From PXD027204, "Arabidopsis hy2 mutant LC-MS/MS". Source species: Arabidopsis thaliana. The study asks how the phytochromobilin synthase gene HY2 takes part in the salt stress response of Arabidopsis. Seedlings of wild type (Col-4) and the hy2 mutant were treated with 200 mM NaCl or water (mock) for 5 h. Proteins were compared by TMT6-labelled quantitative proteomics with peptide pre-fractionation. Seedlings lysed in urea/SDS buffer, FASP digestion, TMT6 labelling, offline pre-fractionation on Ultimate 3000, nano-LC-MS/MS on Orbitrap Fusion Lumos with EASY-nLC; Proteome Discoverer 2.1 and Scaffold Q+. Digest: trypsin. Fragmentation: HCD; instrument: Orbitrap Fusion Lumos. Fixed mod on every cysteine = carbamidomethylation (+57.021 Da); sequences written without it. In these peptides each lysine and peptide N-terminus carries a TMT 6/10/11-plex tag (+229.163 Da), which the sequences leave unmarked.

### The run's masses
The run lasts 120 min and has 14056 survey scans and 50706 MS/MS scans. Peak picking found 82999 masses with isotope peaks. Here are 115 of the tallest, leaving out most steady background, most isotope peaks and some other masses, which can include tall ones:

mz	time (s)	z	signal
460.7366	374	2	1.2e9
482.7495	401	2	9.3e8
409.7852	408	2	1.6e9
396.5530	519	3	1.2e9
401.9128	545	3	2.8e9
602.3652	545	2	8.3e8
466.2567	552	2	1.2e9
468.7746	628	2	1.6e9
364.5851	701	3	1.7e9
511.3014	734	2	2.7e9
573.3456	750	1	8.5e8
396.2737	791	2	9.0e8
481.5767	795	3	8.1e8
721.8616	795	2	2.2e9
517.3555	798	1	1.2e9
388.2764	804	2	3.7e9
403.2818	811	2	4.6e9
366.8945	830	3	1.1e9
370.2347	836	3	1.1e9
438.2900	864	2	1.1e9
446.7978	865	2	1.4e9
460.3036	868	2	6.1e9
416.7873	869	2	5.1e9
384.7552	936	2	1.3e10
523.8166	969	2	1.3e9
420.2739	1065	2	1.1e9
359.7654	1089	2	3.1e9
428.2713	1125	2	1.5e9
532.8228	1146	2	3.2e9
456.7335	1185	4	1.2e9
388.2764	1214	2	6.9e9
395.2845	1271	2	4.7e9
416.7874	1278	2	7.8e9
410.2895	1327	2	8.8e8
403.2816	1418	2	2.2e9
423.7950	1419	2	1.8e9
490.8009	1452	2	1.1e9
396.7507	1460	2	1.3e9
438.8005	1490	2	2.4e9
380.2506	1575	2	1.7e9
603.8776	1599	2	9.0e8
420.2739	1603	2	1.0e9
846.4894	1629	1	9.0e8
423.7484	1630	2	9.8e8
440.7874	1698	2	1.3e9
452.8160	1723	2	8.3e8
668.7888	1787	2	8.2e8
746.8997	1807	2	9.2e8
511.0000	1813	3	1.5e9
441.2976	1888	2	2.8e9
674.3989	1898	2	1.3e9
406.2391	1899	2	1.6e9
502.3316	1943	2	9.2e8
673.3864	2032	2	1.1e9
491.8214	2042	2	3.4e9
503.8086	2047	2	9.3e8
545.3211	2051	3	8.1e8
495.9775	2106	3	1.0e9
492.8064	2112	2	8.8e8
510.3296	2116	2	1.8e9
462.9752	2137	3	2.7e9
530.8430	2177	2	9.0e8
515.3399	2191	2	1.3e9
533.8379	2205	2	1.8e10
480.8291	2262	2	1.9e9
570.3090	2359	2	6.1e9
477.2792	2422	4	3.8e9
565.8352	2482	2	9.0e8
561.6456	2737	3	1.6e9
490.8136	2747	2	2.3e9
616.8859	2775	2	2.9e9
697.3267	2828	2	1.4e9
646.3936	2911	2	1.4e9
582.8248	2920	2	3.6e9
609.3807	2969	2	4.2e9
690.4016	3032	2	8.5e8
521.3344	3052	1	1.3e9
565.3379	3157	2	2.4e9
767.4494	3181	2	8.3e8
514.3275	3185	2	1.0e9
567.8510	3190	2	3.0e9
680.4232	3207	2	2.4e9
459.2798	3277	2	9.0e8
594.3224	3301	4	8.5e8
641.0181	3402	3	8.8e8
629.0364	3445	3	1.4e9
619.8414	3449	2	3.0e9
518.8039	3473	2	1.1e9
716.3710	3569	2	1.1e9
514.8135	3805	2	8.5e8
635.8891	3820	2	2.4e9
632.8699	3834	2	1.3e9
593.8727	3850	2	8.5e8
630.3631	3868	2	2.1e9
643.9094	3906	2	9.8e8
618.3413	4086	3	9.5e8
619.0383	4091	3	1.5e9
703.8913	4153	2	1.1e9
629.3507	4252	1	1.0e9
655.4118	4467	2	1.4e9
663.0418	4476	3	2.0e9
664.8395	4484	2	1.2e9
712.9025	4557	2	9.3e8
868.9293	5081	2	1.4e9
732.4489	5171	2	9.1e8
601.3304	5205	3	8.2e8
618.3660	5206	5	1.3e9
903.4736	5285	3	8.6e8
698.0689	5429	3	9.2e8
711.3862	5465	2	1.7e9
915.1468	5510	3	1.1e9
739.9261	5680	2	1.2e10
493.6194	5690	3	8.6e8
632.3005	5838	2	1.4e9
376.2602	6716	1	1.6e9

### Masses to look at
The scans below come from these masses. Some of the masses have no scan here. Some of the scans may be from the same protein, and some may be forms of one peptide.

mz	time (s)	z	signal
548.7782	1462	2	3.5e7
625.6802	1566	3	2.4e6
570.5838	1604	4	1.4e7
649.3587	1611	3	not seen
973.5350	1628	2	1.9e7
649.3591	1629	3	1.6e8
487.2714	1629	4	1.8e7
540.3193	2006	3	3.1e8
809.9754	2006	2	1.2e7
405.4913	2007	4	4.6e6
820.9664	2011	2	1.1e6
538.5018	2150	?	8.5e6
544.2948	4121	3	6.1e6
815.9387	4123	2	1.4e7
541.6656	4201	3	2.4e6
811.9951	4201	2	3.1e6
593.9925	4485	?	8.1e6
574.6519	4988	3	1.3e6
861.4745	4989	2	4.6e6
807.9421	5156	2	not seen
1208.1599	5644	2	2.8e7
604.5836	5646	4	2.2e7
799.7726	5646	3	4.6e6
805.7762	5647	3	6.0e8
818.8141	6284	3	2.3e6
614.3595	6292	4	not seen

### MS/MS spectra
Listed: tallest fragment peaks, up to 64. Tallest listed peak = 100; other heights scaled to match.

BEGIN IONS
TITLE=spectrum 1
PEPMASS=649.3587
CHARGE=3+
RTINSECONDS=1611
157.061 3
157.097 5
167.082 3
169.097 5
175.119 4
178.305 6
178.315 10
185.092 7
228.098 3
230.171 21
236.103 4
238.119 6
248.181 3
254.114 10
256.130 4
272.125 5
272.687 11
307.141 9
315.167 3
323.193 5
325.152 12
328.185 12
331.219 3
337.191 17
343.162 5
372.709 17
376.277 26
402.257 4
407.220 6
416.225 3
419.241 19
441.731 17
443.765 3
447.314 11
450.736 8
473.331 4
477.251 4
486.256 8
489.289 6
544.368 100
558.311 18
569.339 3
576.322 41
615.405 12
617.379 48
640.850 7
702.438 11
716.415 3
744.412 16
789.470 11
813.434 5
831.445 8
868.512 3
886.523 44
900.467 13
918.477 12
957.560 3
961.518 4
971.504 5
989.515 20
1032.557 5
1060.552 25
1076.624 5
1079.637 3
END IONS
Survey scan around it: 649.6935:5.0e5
Putative peptide: ATSSPASSAAPSSAPAK (prob. 99%)
Protein: ATP synthase subunit beta-1, mitochondrial (At5g08670, P83483) (or a close relative)
Annotated peaks: {"int(SP-CO)": 157.097, "int(SP-H2O)": 167.082, "int(PA)": 169.097, "int(SP)": 185.092, "whole tag": 230.171, "int(SPA-H2O)": 238.119, "int(SSP-H2O)": 254.114, "int(SPA)": 256.130, "int(SSP)": 272.125, "y3++": 272.687, "int(SSPA)": 343.162, "y1": 376.277, "b2": 402.257, "y7++": 443.765, "y2": 447.314, "b3": 489.289, "y3": 544.368, "b4": 576.322, "y4": 615.405, "y5": 702.438, "a6": 716.415, "b6": 744.412, "y6": 789.470, "b7-H2O": 813.434, "b7": 831.445, "y7-H2O": 868.512, "y7": 886.523, "b8-H2O": 900.467, "b8": 918.477, "y8": 957.560, "a9": 961.518, "b9-H2O": 971.504, "b9": 989.515, "a10": 1032.557, "b10": 1060.552}

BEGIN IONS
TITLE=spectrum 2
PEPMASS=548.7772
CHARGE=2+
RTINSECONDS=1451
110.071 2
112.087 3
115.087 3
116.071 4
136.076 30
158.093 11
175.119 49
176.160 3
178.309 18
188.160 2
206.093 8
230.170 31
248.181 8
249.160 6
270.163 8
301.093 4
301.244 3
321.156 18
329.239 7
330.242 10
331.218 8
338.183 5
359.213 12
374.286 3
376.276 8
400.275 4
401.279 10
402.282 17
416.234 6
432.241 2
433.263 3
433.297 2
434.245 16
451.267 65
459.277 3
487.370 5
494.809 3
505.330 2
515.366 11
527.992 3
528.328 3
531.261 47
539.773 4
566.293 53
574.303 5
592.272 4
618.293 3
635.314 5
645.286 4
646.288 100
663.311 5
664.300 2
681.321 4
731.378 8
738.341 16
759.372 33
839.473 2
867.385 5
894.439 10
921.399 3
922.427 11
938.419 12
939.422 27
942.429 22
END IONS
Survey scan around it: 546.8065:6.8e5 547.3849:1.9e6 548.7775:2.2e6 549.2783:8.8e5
Putative peptide: EGN(deam)DLYR (prob. 99%)
Protein: ATP synthase subunit beta-1, mitochondrial (At5g08670, P83483) (or a close relative)
Annotated peaks: {"imm(R-NH3)": 112.087, "imm(Y)": 136.076, "y1-NH3": 158.093, "y1": 175.119, "whole tag": 230.170, "y2-NH3": 321.156, "a1": 331.218, "y2": 338.183, "b1": 359.213, "b2": 416.234, "y3-NH3": 434.245, "y3": 451.267, "b3": 531.261, "prec-H2O++": 539.773, "y4": 566.293, "a4": 618.293, "b4": 646.288, "y5-H2O": 663.311, "y5-NH3": 664.300, "y5": 681.321, "a5": 731.378, "y6": 738.341, "b5": 759.372, "a6": 894.439, "b6": 922.427}

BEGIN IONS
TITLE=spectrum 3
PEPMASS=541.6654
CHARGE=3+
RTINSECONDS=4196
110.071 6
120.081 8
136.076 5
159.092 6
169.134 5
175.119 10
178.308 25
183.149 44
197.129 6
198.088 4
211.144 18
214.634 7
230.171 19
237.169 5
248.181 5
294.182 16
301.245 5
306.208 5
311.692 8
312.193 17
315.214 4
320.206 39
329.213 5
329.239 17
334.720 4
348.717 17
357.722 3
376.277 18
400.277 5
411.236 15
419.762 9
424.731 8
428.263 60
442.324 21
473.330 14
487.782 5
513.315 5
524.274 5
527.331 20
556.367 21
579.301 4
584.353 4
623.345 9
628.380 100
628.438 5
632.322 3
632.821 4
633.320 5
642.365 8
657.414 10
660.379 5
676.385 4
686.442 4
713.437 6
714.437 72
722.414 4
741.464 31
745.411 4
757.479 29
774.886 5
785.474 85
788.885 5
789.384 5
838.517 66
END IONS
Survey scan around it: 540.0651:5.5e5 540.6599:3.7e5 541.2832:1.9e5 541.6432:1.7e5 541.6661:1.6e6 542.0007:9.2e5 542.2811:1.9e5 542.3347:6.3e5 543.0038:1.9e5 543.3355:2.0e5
Putative peptide: VLNTGAPITVPVGR (prob. 99%)
Protein: ATP synthase subunit beta-1, mitochondrial (At5g08670, P83483) (or a close relative)
Annotated peaks: {"int(VP-CO)": 169.134, "y1": 175.119, "int(PI-CO)": 183.149, "int(VP)": 197.129, "int(PI)": 211.144, "y4++": 214.634, "whole tag": 230.171, "int(PIT-H2O)": 294.182, "a1": 301.245, "int(PIT)": 312.193, "b1": 329.239, "y4-NH3": 411.236, "y8++": 419.762, "y4": 428.263, "b2": 442.324, "y5": 527.331, "b3": 556.367, "y6": 628.380, "b4": 657.414, "a5": 686.442, "b5": 714.437, "y7": 741.464, "a6": 757.479, "b6": 785.474, "y8": 838.517}

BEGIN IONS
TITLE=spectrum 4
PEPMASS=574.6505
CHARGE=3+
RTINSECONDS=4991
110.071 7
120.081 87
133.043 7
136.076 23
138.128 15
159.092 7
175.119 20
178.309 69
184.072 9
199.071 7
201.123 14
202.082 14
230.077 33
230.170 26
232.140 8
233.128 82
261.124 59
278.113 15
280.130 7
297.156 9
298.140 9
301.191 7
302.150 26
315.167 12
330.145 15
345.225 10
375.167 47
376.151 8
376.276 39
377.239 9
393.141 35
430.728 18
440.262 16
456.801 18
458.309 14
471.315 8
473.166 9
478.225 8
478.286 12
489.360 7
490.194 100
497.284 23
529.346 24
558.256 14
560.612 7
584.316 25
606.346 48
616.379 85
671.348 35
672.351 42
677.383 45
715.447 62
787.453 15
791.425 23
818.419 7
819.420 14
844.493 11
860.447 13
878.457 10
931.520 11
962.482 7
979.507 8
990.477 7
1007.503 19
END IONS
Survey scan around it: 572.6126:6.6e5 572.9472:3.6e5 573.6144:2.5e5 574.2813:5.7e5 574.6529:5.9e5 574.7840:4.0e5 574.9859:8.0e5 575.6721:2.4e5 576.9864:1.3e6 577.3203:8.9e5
Putative peptide: FTQANSEVSALLGR (prob. 99%)
Protein: ATP synthase subunit beta-1, mitochondrial (At5g08670, P83483) (or a close relative)
Annotated peaks: {"imm(F)": 120.081, "y1": 175.119, "whole tag": 230.170, "y2": 232.140, "y3": 345.225, "b1": 377.239, "y4": 458.309, "b2": 478.286, "y5": 529.346, "b3": 606.346, "y6": 616.379, "b4": 677.383, "y7": 715.447, "b5": 791.425, "y8": 844.493, "b6-H2O": 860.447, "b6": 878.457, "y9": 931.520, "a7": 979.507, "b7-NH3": 990.477, "b7": 1007.503}

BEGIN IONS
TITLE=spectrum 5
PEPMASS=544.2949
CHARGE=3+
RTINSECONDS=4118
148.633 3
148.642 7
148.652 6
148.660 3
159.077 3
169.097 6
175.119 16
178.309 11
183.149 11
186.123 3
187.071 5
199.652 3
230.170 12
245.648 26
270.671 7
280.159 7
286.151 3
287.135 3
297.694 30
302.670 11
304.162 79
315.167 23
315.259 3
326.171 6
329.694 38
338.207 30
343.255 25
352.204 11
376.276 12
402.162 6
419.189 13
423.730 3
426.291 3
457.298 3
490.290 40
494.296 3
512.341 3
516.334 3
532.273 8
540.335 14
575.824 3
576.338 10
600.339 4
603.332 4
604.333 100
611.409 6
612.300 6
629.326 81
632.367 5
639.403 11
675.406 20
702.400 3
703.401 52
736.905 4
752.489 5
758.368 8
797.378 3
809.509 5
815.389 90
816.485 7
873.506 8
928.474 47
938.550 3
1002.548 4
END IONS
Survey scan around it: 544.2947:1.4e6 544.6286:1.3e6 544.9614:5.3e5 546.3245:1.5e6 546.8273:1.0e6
Putative peptide: IM(ox)NVLGEPIDER (prob. 99%)
Protein: ATP synthase subunit beta-1, mitochondrial (At5g08670, P83483) (or a close relative)
Annotated peaks: {"int(GE-CO)": 159.077, "y1": 175.119, "int(GE)": 187.071, "whole tag": 230.170, "y2-H2O": 286.151, "y2-NH3": 287.135, "y2": 304.162, "y5++": 315.167, "a1": 315.259, "int(PID)": 326.171, "b1": 343.255, "y3-NH3": 402.162, "y3": 419.189, "b2-CH4SO": 426.291, "b2": 490.290, "y4": 532.273, "b3-CH4SO": 540.335, "a3": 576.338, "b3": 604.333, "y5-NH3": 612.300, "y5": 629.326, "b4-CH4SO": 639.403, "a4": 675.406, "b4": 703.401, "b5-CH4SO": 752.489, "y6": 758.368, "y7-H2O": 797.378, "b6-CH4SO": 809.509, "y7": 815.389, "b5": 816.485, "b6": 873.506, "y8": 928.474, "b7-CH4SO": 938.550, "b7": 1002.548}

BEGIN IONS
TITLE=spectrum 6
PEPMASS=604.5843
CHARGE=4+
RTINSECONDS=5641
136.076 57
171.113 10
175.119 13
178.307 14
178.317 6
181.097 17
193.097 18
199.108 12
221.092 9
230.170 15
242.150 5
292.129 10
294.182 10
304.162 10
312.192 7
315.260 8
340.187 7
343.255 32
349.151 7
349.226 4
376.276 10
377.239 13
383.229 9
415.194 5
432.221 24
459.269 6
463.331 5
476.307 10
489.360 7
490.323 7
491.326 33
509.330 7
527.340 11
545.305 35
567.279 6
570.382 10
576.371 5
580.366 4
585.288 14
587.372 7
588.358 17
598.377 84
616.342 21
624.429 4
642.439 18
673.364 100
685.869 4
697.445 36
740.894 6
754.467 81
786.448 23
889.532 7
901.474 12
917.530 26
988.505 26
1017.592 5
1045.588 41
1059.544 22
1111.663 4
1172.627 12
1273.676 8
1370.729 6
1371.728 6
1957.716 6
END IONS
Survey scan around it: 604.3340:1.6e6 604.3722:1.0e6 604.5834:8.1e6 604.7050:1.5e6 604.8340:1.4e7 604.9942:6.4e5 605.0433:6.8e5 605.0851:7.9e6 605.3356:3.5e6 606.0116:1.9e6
Putative peptide: IPSAVGYQPTLASDLGALQER (prob. 99%)
Protein: ATP synthase subunit beta-1, mitochondrial (At5g08670, P83483) (or a close relative)
Annotated peaks: {"imm(Y)": 136.076, "int(AV)": 171.113, "y1": 175.119, "int(PT-H2O)": 181.097, "int(GY-CO)": 193.097, "int(PT)": 199.108, "int(GY)": 221.092, "whole tag": 230.170, "int(LQ)": 242.150, "int(YQ)": 292.129, "int(PTL-H2O)": 294.182, "y2": 304.162, "int(PTL)": 312.192, "a1": 315.260, "b1": 343.255, "int(GYQ)": 349.151, "int(PTLA)": 383.229, "y3-NH3": 415.194, "y3": 432.221, "b3-H2O": 509.330, "b3": 527.340, "y4": 545.305, "a4": 570.382, "b4-H2O": 580.366, "int(PTLASD)": 585.288, "b4": 598.377, "y5": 616.342, "y6": 673.364, "y13++": 685.869, "b5": 697.445, "y14-H2O++": 740.894, "b6": 754.467, "y7": 786.448, "a7": 889.532, "y8": 901.474, "b7": 917.530, "y9": 988.505, "a8": 1017.592, "b8": 1045.588, "y10": 1059.544, "y11": 1172.627, "y12": 1273.676, "y13": 1370.729, "y13 iso1": 1371.728}

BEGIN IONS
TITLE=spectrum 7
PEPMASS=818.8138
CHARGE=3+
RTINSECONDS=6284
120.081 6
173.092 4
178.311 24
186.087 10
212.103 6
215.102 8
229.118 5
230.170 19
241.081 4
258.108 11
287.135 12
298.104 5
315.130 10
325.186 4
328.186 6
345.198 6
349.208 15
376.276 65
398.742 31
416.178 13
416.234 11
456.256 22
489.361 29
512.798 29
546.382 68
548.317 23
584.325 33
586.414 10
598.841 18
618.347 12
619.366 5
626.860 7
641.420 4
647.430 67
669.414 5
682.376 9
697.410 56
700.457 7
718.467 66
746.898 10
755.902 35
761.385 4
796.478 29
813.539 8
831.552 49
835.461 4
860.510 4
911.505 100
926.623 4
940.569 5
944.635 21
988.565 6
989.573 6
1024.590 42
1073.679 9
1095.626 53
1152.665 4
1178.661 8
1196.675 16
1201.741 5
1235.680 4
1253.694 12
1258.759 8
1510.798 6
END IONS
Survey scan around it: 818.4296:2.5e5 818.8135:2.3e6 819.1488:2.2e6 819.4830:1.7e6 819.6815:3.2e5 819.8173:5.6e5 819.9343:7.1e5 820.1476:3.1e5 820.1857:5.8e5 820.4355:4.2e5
Putative peptide: DAPALVDLATGQEILATGIK (prob. 99%)
Protein: ATP synthase subunit beta-1, mitochondrial (At5g08670, P83483) (or a close relative)
Annotated peaks: {"int(AT)": 173.092, "int(GQ)": 186.087, "int(VD)": 215.102, "int(DL)": 229.118, "whole tag": 230.170, "int(QE)": 258.108, "int(TGQ)": 287.135, "int(GQE)": 315.130, "int(LVD)": 328.186, "b1": 345.198, "y1": 376.276, "int(TGQE)": 416.178, "b2": 416.234, "y2": 489.361, "y3": 546.382, "b4": 584.325, "y4": 647.430, "a5": 669.414, "b5": 697.410, "y5-H2O": 700.457, "y5": 718.467, "b6": 796.478, "y6-H2O": 813.539, "y6": 831.552, "b7": 911.505, "y7-H2O": 926.623, "y7": 944.635, "b8": 1024.590, "y8": 1073.679, "b9": 1095.626, "b10-H2O": 1178.661, "b10": 1196.675, "y9": 1201.741, "b11-H2O": 1235.680, "b11": 1253.694, "y10": 1258.759, "b13": 1510.798}

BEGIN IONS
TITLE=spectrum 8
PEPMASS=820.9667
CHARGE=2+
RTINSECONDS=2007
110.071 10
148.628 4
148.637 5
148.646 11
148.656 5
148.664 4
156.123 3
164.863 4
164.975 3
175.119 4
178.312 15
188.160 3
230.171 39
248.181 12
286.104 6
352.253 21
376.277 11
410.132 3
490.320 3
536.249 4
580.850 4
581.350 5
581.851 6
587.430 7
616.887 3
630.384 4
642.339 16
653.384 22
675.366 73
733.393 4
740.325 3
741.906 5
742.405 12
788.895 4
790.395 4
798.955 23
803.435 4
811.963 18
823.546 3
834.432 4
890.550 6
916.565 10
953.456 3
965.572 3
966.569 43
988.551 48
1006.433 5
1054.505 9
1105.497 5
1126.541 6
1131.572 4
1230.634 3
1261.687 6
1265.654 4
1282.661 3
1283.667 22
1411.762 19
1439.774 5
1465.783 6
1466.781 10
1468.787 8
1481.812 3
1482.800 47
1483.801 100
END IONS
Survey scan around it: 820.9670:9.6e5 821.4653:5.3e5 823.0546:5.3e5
Putative peptide: KTYDYGGK with a sodium ion in place of a proton (+21.982 Da) (unlocalised) (prob. 90%)
Protein: ATP synthase subunit beta-1, mitochondrial (At5g08670, P83483) (or a close relative)
Annotated peaks: {"whole tag": 230.171, "y1": 376.277, "y3": 490.320, "b1": 587.430, "y4": 653.384, "y5": 790.395, "prec-H2O++": 811.963, "a3": 823.546, "y6": 953.456, "b4": 988.551, "y7": 1054.505, "b7": 1265.654}

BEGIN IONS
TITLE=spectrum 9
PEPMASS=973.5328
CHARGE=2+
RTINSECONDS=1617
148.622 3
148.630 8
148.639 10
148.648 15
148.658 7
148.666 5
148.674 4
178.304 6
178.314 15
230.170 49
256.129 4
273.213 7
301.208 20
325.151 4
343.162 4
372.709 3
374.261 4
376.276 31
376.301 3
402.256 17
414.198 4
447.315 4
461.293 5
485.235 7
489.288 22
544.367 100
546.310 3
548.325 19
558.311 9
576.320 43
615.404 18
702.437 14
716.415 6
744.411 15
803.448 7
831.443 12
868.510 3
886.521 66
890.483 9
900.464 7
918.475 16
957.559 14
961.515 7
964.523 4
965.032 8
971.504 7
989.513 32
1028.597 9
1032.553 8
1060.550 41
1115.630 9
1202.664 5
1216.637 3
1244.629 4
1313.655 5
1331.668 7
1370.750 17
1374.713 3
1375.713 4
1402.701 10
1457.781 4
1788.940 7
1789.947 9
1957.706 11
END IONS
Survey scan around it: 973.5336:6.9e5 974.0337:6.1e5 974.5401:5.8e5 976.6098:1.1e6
The same neutral mass as scan 1, in a different charge state and at about the same time. Shared peaks include scan 1's b10, y1, y2, y3, y4, y5, y7 and y8.
Putative peptide: ATSSPASSAAPSSAPAK (prob. 99%)
Protein: ATP synthase subunit beta-1, mitochondrial (At5g08670, P83483) (or a close relative)
Annotated peaks: {"whole tag": 230.170, "int(SPA)": 256.129, "a1": 273.213, "b1": 301.208, "int(SSPA)": 343.162, "a2": 374.261, "y1": 376.276, "b2": 402.256, "int(PASSA)": 414.198, "y2": 447.315, "a3": 461.293, "int(PASSAA)": 485.235, "b3": 489.288, "y3": 544.367, "a4": 548.325, "b4": 576.320, "y4": 615.404, "y5": 702.437, "a6": 716.415, "b6": 744.411, "a7": 803.448, "b7": 831.443, "y7-H2O": 868.510, "y7": 886.521, "a8": 890.483, "b8-H2O": 900.464, "b8": 918.475, "y8": 957.559, "a9": 961.515, "prec-H2O++": 964.523, "prec-H2O++ iso1": 965.032, "b9-H2O": 971.504, "b9": 989.513, "y9": 1028.597, "a10": 1032.553, "b10": 1060.550, "y10": 1115.630, "y11": 1202.664, "a12": 1216.637, "b12": 1244.629, "b13-H2O": 1313.655, "b13": 1331.668, "y13": 1370.750, "a14": 1374.713, "a14 iso1": 1375.713, "b14": 1402.701, "y14": 1457.781}

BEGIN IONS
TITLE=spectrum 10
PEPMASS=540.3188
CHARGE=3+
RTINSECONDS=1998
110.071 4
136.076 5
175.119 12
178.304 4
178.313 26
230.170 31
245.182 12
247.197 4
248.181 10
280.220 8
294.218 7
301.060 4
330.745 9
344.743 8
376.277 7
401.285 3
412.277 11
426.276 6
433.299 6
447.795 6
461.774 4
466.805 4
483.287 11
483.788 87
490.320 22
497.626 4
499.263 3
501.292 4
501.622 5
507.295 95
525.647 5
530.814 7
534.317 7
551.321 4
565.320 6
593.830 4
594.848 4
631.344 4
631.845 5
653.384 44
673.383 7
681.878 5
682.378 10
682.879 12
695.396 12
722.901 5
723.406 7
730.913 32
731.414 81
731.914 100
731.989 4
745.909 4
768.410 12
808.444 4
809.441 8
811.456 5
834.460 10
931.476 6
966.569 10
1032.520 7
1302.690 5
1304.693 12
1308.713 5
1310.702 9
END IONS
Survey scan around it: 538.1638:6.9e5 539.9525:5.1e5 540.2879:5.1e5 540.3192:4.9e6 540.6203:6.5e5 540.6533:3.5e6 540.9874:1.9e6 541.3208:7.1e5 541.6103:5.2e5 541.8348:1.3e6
Relative to scan 8, the neutral mass is about 21.98 Da lighter. The peaks in common include scan 8's y1, y3 and y4. Moved by the same mass: scan 8's b4 to 966.569, y5 to 768.410, y6 to 931.476, y7 to 1032.520.
Putative peptide: KTYDYGGK (prob. 99%)
Protein: ATP synthase subunit beta-1, mitochondrial (At5g08670, P83483) (or a close relative)
Annotated peaks: {"imm(Y)": 136.076, "whole tag": 230.170, "b1++": 294.218, "b2++": 344.743, "y1": 376.277, "b3++": 426.276, "y2": 433.299, "b4++": 483.788, "y3": 490.320, "prec-H2O+++": 534.317, "b5++": 565.320, "b6++": 593.830, "y4": 653.384, "y5": 768.410, "y6": 931.476, "b4": 966.569, "y7": 1032.520}

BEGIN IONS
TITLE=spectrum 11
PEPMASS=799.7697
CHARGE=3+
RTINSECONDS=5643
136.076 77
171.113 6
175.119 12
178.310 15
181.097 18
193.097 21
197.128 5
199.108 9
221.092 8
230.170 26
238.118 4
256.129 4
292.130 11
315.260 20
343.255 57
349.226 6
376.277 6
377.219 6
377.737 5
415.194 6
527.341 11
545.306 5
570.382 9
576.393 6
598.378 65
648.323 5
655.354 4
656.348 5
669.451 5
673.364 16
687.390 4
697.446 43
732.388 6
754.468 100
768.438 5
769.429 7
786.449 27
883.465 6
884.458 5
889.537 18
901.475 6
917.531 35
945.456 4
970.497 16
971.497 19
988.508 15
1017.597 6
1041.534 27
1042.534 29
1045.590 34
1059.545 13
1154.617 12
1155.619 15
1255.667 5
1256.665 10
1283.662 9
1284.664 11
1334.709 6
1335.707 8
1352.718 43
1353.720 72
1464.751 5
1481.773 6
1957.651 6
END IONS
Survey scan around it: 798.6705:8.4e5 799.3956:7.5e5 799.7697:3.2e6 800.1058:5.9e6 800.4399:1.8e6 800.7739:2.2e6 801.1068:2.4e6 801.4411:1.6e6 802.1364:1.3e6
Putative peptide: not identified

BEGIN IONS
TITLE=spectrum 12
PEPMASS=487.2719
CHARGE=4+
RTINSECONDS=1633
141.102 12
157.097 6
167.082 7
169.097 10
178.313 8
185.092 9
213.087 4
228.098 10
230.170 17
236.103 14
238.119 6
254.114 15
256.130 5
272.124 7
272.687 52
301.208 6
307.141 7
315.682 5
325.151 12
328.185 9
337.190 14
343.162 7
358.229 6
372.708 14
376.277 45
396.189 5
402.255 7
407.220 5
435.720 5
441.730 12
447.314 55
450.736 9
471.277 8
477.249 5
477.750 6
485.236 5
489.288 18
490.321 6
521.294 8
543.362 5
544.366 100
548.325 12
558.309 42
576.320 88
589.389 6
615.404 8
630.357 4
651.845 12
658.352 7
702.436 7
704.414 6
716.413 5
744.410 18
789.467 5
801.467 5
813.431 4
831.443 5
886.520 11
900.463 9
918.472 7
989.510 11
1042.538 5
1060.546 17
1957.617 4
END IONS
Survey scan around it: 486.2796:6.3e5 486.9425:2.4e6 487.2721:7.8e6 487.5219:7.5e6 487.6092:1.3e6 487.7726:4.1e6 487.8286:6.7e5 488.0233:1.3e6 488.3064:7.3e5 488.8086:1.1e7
The same neutral mass as scan 1, in a different charge state and at about the same time. Shared peaks include scan 1's y1, y2, y3, y3++, y4, y5, y6 and y7.
Putative peptide: ATSSPASSAAPSSAPAK (prob. 99%)
Protein: ATP synthase subunit beta-1, mitochondrial (At5g08670, P83483) (or a close relative)
Annotated peaks: {"int(PA-CO)": 141.102, "int(SP-CO)": 157.097, "int(SP-H2O)": 167.082, "int(PA)": 169.097, "int(SP)": 185.092, "whole tag": 230.170, "int(SPA-H2O)": 238.119, "int(SSP-H2O)": 254.114, "int(SPA)": 256.130, "int(SSP)": 272.124, "y3++": 272.687, "b1": 301.208, "int(SSPA)": 343.162, "y1": 376.277, "b2": 402.255, "y2": 447.314, "b3-H2O": 471.277, "int(PASSAA)": 485.236, "b3": 489.288, "y3": 544.366, "a4": 548.325, "b4": 576.320, "y4": 615.404, "y5": 702.436, "a6": 716.413, "b6": 744.410, "y6": 789.467, "b7-H2O": 813.431, "b7": 831.443, "y7": 886.520, "b8-H2O": 900.463, "b8": 918.472, "b9": 989.510, "b10-H2O": 1042.538, "b10": 1060.546}

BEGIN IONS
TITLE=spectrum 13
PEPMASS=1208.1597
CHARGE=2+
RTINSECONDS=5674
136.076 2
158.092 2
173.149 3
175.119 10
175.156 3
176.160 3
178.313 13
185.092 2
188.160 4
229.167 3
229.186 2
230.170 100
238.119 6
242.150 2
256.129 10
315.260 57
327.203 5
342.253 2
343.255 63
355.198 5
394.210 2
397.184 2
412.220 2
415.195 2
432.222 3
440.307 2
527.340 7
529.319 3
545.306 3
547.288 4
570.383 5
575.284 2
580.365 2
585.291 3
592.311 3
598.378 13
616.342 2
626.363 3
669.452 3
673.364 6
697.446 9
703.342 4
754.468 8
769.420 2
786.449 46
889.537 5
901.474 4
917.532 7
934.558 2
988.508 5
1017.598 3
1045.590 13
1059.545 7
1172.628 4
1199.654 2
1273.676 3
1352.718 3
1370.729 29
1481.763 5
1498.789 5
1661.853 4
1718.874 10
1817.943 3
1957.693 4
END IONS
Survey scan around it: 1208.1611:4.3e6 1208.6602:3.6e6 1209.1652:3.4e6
The same neutral mass as scan 6, at another charge. The peaks in common include scan 6's y6, y7, y8, y9, y10, y11, y12 and y13.
Putative peptide: IPSAVGYQPTLASDLGALQER (prob. 99%)
Protein: ATP synthase subunit beta-1, mitochondrial (At5g08670, P83483) (or a close relative)
Annotated peaks: {"imm(Y)": 136.076, "y1-NH3": 158.092, "y1": 175.119, "int(PS)": 185.092, "whole tag": 230.170, "int(PSA-H2O)": 238.119, "int(LQ)": 242.150, "int(PSA)": 256.129, "a1": 315.260, "b1": 343.255, "int(PSAV)": 355.198, "int(PSAVG)": 412.220, "y3-NH3": 415.195, "y3": 432.222, "b2": 440.307, "b3": 527.340, "y4": 545.306, "a4": 570.383, "int(PSAVGY)": 575.284, "b4-H2O": 580.365, "int(PTLASD)": 585.291, "b4": 598.378, "y5": 616.342, "a5": 669.452, "y6": 673.364, "b5": 697.446, "b6": 754.468, "y7-NH3": 769.420, "y7": 786.449, "a7": 889.537, "y8": 901.474, "b7": 917.532, "y9": 988.508, "a8": 1017.598, "b8": 1045.590, "y10": 1059.545, "y11": 1172.628, "prec-NH3++": 1199.654, "y12": 1273.676, "y13-H2O": 1352.718, "y13": 1370.729, "y14-NH3": 1481.763, "y14": 1498.789, "y15": 1661.853, "y16": 1718.874, "y17": 1817.943}

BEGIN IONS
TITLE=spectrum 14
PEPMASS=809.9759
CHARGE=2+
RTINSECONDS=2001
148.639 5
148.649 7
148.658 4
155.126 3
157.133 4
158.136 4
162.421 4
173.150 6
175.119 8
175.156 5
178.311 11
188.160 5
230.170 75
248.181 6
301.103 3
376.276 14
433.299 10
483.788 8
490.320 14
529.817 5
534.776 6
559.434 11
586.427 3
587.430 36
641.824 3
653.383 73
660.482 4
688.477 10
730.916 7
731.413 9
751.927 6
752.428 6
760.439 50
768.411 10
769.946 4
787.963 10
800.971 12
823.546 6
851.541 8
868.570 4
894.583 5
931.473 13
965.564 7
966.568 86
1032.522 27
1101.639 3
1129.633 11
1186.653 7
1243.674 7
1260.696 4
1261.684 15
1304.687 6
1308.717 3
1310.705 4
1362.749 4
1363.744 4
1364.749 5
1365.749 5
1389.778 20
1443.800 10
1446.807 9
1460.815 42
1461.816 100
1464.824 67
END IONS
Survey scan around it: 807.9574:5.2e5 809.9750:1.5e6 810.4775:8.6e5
The same neutral mass as scan 10, at another charge and at about the same time. The peaks in common include scan 10's b4++, y1, y2, y3, y4, y5, y6 and y7.
Putative peptide: KTYDYGGK (prob. 99%)
Protein: ATP synthase subunit beta-1, mitochondrial (At5g08670, P83483) (or a close relative)
Annotated peaks: {"whole tag": 230.170, "y1": 376.276, "y2": 433.299, "b4++": 483.788, "y3": 490.320, "a1": 559.434, "b1": 587.430, "y4": 653.383, "a2": 660.482, "b2": 688.477, "y5": 768.411, "prec-H2O++": 800.971, "a3": 823.546, "b3": 851.541, "y6": 931.473, "b4": 966.568, "y7": 1032.522, "a5": 1101.639, "b5": 1129.633, "b6": 1186.653, "b7": 1243.674}

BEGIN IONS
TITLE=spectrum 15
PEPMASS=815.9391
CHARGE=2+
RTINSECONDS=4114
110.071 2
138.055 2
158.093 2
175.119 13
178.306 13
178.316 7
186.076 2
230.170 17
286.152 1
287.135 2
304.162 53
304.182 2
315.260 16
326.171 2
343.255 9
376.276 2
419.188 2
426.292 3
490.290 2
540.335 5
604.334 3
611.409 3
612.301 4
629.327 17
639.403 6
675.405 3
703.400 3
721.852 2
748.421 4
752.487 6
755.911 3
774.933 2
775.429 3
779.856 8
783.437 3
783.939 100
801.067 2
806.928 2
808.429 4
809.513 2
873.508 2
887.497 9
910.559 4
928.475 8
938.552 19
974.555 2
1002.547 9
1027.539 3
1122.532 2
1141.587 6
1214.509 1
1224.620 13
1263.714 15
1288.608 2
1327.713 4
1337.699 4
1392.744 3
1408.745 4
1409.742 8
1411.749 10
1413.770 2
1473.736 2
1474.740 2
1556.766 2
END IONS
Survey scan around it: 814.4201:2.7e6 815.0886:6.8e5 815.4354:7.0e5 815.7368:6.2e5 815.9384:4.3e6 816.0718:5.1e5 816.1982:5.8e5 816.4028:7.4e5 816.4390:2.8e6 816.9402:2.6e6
Same neutral mass as scan 5, at another charge and at about the same time. Recurring here: scan 5's b4, b6, b7, y1, y2, y3, y5 and y8.
Putative peptide: IM(ox)NVLGEPIDER (prob. 99%)
Protein: ATP synthase subunit beta-1, mitochondrial (At5g08670, P83483) (or a close relative)
Annotated peaks: {"y1-NH3": 158.093, "y1": 175.119, "whole tag": 230.170, "y2-H2O": 286.152, "y2-NH3": 287.135, "y2": 304.162, "a1": 315.260, "int(PID)": 326.171, "b1": 343.255, "y3": 419.188, "b2-CH4SO": 426.292, "b2": 490.290, "b3-CH4SO": 540.335, "b3": 604.334, "y5-NH3": 612.301, "y5": 629.327, "b4-CH4SO": 639.403, "a4": 675.405, "b4": 703.400, "b5-CH4SO": 752.487, "prec-CH4SO++": 783.939, "prec-H2O++": 806.928, "b6-CH4SO": 809.513, "b6": 873.508, "y8": 928.475, "b7-CH4SO": 938.552, "a7": 974.555, "b7": 1002.547, "y9": 1027.539, "y10": 1141.587, "y11-CH4SO": 1224.620, "b10-CH4SO": 1263.714, "b10": 1327.713}

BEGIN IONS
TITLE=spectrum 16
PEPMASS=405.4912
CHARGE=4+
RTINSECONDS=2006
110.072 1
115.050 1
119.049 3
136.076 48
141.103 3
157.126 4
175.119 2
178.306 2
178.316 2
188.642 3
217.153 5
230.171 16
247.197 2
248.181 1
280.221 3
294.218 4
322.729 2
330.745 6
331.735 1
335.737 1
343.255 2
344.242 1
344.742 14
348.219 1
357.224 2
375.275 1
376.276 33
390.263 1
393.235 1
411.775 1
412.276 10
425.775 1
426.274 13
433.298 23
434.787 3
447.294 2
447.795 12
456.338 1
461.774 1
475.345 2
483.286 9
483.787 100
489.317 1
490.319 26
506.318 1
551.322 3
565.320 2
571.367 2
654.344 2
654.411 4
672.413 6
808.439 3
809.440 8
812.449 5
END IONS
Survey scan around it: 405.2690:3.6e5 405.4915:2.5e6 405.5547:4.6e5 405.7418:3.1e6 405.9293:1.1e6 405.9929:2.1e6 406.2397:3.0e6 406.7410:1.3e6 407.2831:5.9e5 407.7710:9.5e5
The same neutral mass as scan 10, at another charge and at about the same time. Recurring here: scan 10's b1++, b2++, b3++, b4++, b5++, y1, y2 and y3.
Putative peptide: KTYDYGGK (prob. 99%)
Protein: ATP synthase subunit beta-1, mitochondrial (At5g08670, P83483) (or a close relative)
Annotated peaks: {"int(GG)": 115.050, "imm(Y)": 136.076, "y1++": 188.642, "y2++": 217.153, "whole tag": 230.171, "b1++": 294.218, "b2-H2O++": 335.737, "b2++": 344.742, "y1": 376.276, "b3++": 426.274, "y2": 433.298, "b4++": 483.787, "y3": 490.319, "b5++": 565.320}

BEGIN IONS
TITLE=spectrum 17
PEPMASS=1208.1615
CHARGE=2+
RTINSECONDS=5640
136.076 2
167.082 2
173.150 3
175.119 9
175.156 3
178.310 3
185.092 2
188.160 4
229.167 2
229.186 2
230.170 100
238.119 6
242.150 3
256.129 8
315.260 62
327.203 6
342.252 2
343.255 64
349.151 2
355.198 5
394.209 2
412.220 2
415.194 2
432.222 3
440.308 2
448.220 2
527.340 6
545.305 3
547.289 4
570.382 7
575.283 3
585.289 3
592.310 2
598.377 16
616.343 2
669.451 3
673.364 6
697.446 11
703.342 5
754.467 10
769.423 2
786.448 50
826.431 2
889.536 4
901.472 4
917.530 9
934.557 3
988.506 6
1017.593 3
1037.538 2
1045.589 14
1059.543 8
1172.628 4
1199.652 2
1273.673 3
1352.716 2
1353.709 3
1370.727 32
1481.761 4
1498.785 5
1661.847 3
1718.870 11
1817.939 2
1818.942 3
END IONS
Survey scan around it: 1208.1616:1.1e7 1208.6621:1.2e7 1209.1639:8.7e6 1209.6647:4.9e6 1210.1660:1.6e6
Same neutral mass as scan 6, in a different charge state and at about the same time. The peaks in common include that scan's y6, y7, y8, y9, y10, y11, y12 and y13.
Putative peptide: IPSAVGYQPTLASDLGALQER (prob. 99%)
Protein: ATP synthase subunit beta-1, mitochondrial (At5g08670, P83483) (or a close relative)
Annotated peaks: {"imm(Y)": 136.076, "int(PS-H2O)": 167.082, "y1": 175.119, "int(PS)": 185.092, "whole tag": 230.170, "int(PSA-H2O)": 238.119, "int(LQ)": 242.150, "int(PSA)": 256.129, "a1": 315.260, "b1": 343.255, "int(GYQ)": 349.151, "int(PSAV)": 355.198, "int(PSAVG)": 412.220, "y3-NH3": 415.194, "y3": 432.222, "b2": 440.308, "int(VGYQ)": 448.220, "b3": 527.340, "y4": 545.305, "a4": 570.382, "int(PSAVGY)": 575.283, "int(PTLASD)": 585.289, "b4": 598.377, "y5": 616.343, "a5": 669.451, "y6": 673.364, "b5": 697.446, "b6": 754.467, "y7-NH3": 769.423, "y7": 786.448, "a7": 889.536, "y8": 901.472, "b7": 917.530, "y9": 988.506, "a8": 1017.593, "b8": 1045.589, "y10": 1059.543, "y11": 1172.628, "prec-NH3++": 1199.652, "y12": 1273.673, "y13-H2O": 1352.716, "y13-NH3": 1353.709, "y13": 1370.727, "y14-NH3": 1481.761, "y14": 1498.785, "y15": 1661.847, "y16": 1718.870, "y17": 1817.939, "y17 iso1": 1818.942}

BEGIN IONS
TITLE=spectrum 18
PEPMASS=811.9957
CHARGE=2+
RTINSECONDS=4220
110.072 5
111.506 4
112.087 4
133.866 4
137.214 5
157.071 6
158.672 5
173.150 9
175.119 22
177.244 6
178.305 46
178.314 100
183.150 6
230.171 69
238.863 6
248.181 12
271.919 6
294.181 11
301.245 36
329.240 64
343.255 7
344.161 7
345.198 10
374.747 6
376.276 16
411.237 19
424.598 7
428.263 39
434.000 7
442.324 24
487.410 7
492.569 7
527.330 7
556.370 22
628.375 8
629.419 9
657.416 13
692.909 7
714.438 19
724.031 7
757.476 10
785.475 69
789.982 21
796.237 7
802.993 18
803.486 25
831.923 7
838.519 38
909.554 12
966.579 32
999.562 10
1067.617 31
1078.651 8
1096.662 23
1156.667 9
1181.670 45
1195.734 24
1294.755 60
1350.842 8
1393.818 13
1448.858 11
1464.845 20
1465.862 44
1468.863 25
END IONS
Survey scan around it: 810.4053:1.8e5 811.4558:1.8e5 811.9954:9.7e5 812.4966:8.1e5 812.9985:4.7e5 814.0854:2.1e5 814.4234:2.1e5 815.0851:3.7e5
Same neutral mass as scan 3, in a different charge state and at about the same time. The peaks in common include that scan's b4, b5, b6, y1, y4, y5, y6 and y8.
Putative peptide: VLNTGAPITVPVGR (prob. 99%)
Protein: ATP synthase subunit beta-1, mitochondrial (At5g08670, P83483) (or a close relative)
Annotated peaks: {"imm(R-NH3)": 112.087, "y1": 175.119, "whole tag": 230.171, "a1": 301.245, "b1": 329.240, "y4-NH3": 411.237, "y4": 428.263, "b2": 442.324, "y5": 527.330, "b3": 556.370, "y6": 628.375, "a4": 629.419, "b4": 657.416, "b5": 714.438, "a6": 757.476, "b6": 785.475, "prec-H2O++": 802.993, "prec-NH3++": 803.486, "y8": 838.519, "y9": 909.554, "y10": 966.579, "y11": 1067.617, "b9-H2O": 1078.651, "b9": 1096.662, "y12": 1181.670, "b10": 1195.734, "y13": 1294.755, "b13": 1448.858}

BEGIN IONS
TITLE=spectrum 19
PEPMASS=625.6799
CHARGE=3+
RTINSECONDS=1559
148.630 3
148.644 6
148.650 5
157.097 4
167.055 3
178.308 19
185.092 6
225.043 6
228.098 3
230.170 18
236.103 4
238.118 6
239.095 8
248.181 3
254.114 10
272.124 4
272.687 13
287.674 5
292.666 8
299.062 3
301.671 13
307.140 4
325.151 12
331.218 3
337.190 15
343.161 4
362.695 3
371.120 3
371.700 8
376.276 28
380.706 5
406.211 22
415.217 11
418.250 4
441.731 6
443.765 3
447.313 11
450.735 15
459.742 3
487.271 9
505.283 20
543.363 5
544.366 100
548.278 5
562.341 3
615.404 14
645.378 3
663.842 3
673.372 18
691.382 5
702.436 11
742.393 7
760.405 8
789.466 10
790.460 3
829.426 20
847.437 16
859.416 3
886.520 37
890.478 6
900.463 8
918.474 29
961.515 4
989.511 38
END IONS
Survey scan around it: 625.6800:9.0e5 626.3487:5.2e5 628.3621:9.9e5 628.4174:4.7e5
Compared with scan 9, the neutral mass is about 71.03 Da lighter. The peaks in common include scan 9's y1, y2, y3, y4, y5 and y7. Moved by the same mass: scan 9's b2 to 331.218 (b1 here), b3 to 418.250 (b2 here), b4 to 505.283 (b3 here), b6 to 673.372 (b5 here), b7 to 760.405 (b6 here).
Putative peptide: TSSPASSAAPSSAPAK (prob. 99%)
Protein: ATP synthase subunit beta-1, mitochondrial (At5g08670, P83483) (or a close relative)
Annotated peaks: {"int(SP-CO)": 157.097, "int(SP)": 185.092, "whole tag": 230.170, "int(SSP-H2O)": 254.114, "int(SSP)": 272.124, "y3++": 272.687, "b1": 331.218, "int(SSPA)": 343.161, "y1": 376.276, "b2": 418.250, "y7++": 443.765, "y2": 447.313, "b3-H2O": 487.271, "b3": 505.283, "y3": 544.366, "y4": 615.404, "a5": 645.378, "b5": 673.372, "y5": 702.436, "b6-H2O": 742.393, "b6": 760.405, "y6": 789.466, "b7-H2O": 829.426, "b7": 847.437, "y7": 886.520, "a8": 890.478, "b8-H2O": 900.463, "b8": 918.474, "a9": 961.515, "b9": 989.511}

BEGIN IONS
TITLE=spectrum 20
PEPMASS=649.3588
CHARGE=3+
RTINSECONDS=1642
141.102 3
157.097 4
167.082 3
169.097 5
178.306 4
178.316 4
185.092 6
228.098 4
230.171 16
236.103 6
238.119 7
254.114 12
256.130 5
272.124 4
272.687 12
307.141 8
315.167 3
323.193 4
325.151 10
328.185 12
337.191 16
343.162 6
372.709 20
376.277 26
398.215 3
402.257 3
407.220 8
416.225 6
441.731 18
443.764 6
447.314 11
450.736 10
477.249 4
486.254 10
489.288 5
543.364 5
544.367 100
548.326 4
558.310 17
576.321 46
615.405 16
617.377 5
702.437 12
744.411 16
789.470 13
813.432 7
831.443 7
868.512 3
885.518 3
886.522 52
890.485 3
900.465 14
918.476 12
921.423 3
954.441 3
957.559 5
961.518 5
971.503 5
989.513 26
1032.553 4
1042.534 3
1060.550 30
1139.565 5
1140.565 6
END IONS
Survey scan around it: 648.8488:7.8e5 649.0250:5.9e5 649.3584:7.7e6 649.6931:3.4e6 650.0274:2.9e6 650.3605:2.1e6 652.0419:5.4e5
Same precursor as scan 1. The peaks in common include that scan's y3, y3++, y4, y5, y6, y7, y7++ and y8.
Putative peptide: ATSSPASSAAPSSAPAK (prob. 99%)
Protein: ATP synthase subunit beta-1, mitochondrial (At5g08670, P83483) (or a close relative)
Annotated peaks: {"int(PA-CO)": 141.102, "int(SP-CO)": 157.097, "int(SP-H2O)": 167.082, "int(PA)": 169.097, "int(SP)": 185.092, "whole tag": 230.171, "int(SPA-H2O)": 238.119, "int(SSP-H2O)": 254.114, "int(SPA)": 256.130, "int(SSP)": 272.124, "y3++": 272.687, "int(SSPA)": 343.162, "y1": 376.277, "b2": 402.257, "y7++": 443.764, "y2": 447.314, "b3": 489.288, "y3": 544.367, "a4": 548.326, "b4": 576.321, "y4": 615.405, "y5": 702.437, "b6": 744.411, "y6": 789.470, "b7-H2O": 813.432, "b7": 831.443, "y7-H2O": 868.512, "y7": 886.522, "a8": 890.485, "b8-H2O": 900.465, "b8": 918.476, "y8": 957.559, "a9": 961.518, "b9-H2O": 971.503, "b9": 989.513, "a10": 1032.553, "b10-H2O": 1042.534, "b10": 1060.550}

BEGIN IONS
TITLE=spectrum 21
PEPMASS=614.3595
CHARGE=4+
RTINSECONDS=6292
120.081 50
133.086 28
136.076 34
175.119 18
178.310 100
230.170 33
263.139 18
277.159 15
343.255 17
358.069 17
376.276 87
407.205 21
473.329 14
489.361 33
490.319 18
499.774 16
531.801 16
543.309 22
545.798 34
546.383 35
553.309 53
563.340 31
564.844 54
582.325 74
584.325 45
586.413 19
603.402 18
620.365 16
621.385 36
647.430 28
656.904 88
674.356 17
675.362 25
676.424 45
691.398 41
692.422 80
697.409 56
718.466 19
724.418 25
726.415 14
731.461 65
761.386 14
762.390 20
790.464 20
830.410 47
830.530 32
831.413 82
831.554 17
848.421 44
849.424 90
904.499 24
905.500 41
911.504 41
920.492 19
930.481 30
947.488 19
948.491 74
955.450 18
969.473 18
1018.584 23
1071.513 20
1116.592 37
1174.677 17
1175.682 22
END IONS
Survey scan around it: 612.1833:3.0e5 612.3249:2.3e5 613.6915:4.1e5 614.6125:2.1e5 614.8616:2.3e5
Same neutral mass as scan 7, at another charge and at about the same time. The peaks in common include scan 7's b5, b7, y1, y2, y3, y4, y5 and y6.
Putative peptide: DAPALVDLATGQEILATGIK (prob. 90%)
Protein: ATP synthase subunit beta-1, mitochondrial (At5g08670, P83483) (or a close relative)
Annotated peaks: {"whole tag": 230.170, "y1": 376.276, "y2": 489.361, "y3": 546.383, "b4": 584.325, "y4": 647.430, "b5": 697.409, "y5": 718.466, "y6": 831.554, "b7": 911.504}

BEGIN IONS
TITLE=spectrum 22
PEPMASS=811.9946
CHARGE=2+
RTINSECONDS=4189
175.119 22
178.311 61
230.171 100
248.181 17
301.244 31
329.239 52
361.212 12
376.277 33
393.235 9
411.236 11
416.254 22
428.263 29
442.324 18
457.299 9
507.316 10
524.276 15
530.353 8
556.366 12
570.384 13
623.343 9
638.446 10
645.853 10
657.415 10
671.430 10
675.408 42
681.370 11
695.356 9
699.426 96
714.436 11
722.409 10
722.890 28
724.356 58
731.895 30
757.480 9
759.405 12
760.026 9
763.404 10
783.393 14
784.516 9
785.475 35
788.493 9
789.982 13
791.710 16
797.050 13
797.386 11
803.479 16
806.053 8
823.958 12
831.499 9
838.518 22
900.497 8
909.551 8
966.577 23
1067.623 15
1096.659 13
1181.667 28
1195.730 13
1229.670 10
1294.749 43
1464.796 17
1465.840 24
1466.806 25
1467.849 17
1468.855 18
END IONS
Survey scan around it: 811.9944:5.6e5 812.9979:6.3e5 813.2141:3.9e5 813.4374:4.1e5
Same neutral mass as scan 3, in a different charge state and at about the same time. Shared peaks include that scan's b2, b3, b4, b5, b6, y1, y4 and y8.
Putative peptide: VLNTGAPITVPVGR (prob. 99%)
Protein: ATP synthase subunit beta-1, mitochondrial (At5g08670, P83483) (or a close relative)
Annotated peaks: {"y1": 175.119, "whole tag": 230.171, "a1": 301.244, "b1": 329.239, "y4-NH3": 411.236, "y4": 428.263, "b2": 442.324, "b3": 556.366, "b4": 657.415, "b5": 714.436, "a6": 757.480, "b6": 785.475, "prec-NH3++": 803.479, "y8": 838.518, "y9": 909.551, "y10": 966.577, "y11": 1067.623, "b9": 1096.659, "y12": 1181.667, "b10": 1195.730, "y13": 1294.749}

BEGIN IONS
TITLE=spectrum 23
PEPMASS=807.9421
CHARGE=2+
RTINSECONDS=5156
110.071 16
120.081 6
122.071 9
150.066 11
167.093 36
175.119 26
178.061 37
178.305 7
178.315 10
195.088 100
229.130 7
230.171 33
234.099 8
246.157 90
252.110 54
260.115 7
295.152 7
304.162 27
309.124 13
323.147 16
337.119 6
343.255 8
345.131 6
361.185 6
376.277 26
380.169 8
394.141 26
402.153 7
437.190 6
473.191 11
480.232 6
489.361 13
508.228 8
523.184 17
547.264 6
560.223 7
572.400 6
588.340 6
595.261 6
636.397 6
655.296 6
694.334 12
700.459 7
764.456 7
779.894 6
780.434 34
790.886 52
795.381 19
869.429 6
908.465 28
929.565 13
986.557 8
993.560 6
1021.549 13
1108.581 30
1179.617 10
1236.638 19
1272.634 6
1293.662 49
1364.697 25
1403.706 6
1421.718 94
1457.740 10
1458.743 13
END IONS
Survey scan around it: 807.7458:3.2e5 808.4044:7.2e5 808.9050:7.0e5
Relative to scan 5, this peptide measures about 15.99 Da lighter. Recurring here: scan 5's b1, y1 and y2. Moved by the same mass: scan 5's b3 to 588.340, b7 to 986.557.
Putative peptide: IMNVLGEPIDER (prob. 90%)
Protein: ATP synthase subunit beta-1, mitochondrial (At5g08670, P83483) (or a close relative)
Annotated peaks: {"y1": 175.119, "whole tag": 230.171, "y2": 304.162, "b1": 343.255, "b3": 588.340, "b7": 986.557, "y11": 1272.634}

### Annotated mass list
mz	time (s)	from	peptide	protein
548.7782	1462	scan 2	EGN(deam)DLYR	At5g08670 (or a close relative)
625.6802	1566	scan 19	TSSPASSAAPSSAPAK	At5g08670 (or a close relative)
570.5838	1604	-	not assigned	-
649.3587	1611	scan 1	ATSSPASSAAPSSAPAK	At5g08670 (or a close relative)
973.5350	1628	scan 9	ATSSPASSAAPSSAPAK	At5g08670 (or a close relative)
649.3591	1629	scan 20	ATSSPASSAAPSSAPAK	At5g08670 (or a close relative)
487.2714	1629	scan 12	ATSSPASSAAPSSAPAK	At5g08670 (or a close relative)
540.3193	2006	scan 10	KTYDYGGK	At5g08670 (or a close relative)
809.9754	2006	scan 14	KTYDYGGK	At5g08670 (or a close relative)
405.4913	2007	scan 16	KTYDYGGK	At5g08670 (or a close relative)
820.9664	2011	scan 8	KTYDYGGK + a sodium ion in place of a proton (+21.982 Da) (site open)	At5g08670 (or a close relative)
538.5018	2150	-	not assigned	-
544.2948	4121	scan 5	IM(ox)NVLGEPIDER	At5g08670 (or a close relative)
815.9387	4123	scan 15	IM(ox)NVLGEPIDER	At5g08670 (or a close relative)
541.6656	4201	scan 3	VLNTGAPITVPVGR	At5g08670 (or a close relative)
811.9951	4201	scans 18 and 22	VLNTGAPITVPVGR	At5g08670 (or a close relative)
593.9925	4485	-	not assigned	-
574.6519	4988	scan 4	FTQANSEVSALLGR	At5g08670 (or a close relative)
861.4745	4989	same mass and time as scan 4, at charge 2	FTQANSEVSALLGR	At5g08670 (or a close relative)
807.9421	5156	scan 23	IMNVLGEPIDER	At5g08670 (or a close relative)
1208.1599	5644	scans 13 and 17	IPSAVGYQPTLASDLGALQER	At5g08670 (or a close relative)
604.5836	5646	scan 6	IPSAVGYQPTLASDLGALQER	At5g08670 (or a close relative)
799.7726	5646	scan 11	not assigned	-
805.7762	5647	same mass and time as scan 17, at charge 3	IPSAVGYQPTLASDLGALQER	At5g08670 (or a close relative)
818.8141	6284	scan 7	DAPALVDLATGQEILATGIK	At5g08670 (or a close relative)
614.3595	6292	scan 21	DAPALVDLATGQEILATGIK	At5g08670 (or a close relative)

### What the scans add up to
- Scans 1, 2, 3, 4, 5, 6, 7, 8, 9, 10, 12, 13, 14, 15, 16, 17, 18, 19, 20, 21, 22 and 23: 9 peptides of ATP synthase subunit beta-1, mitochondrial (At5g08670, P83483). These scans cover residues 52-68, 73-80, 150-163, 169-180, 194-213, 267-273 and 338-372 of its 556 residues. Each could also come from a close relative.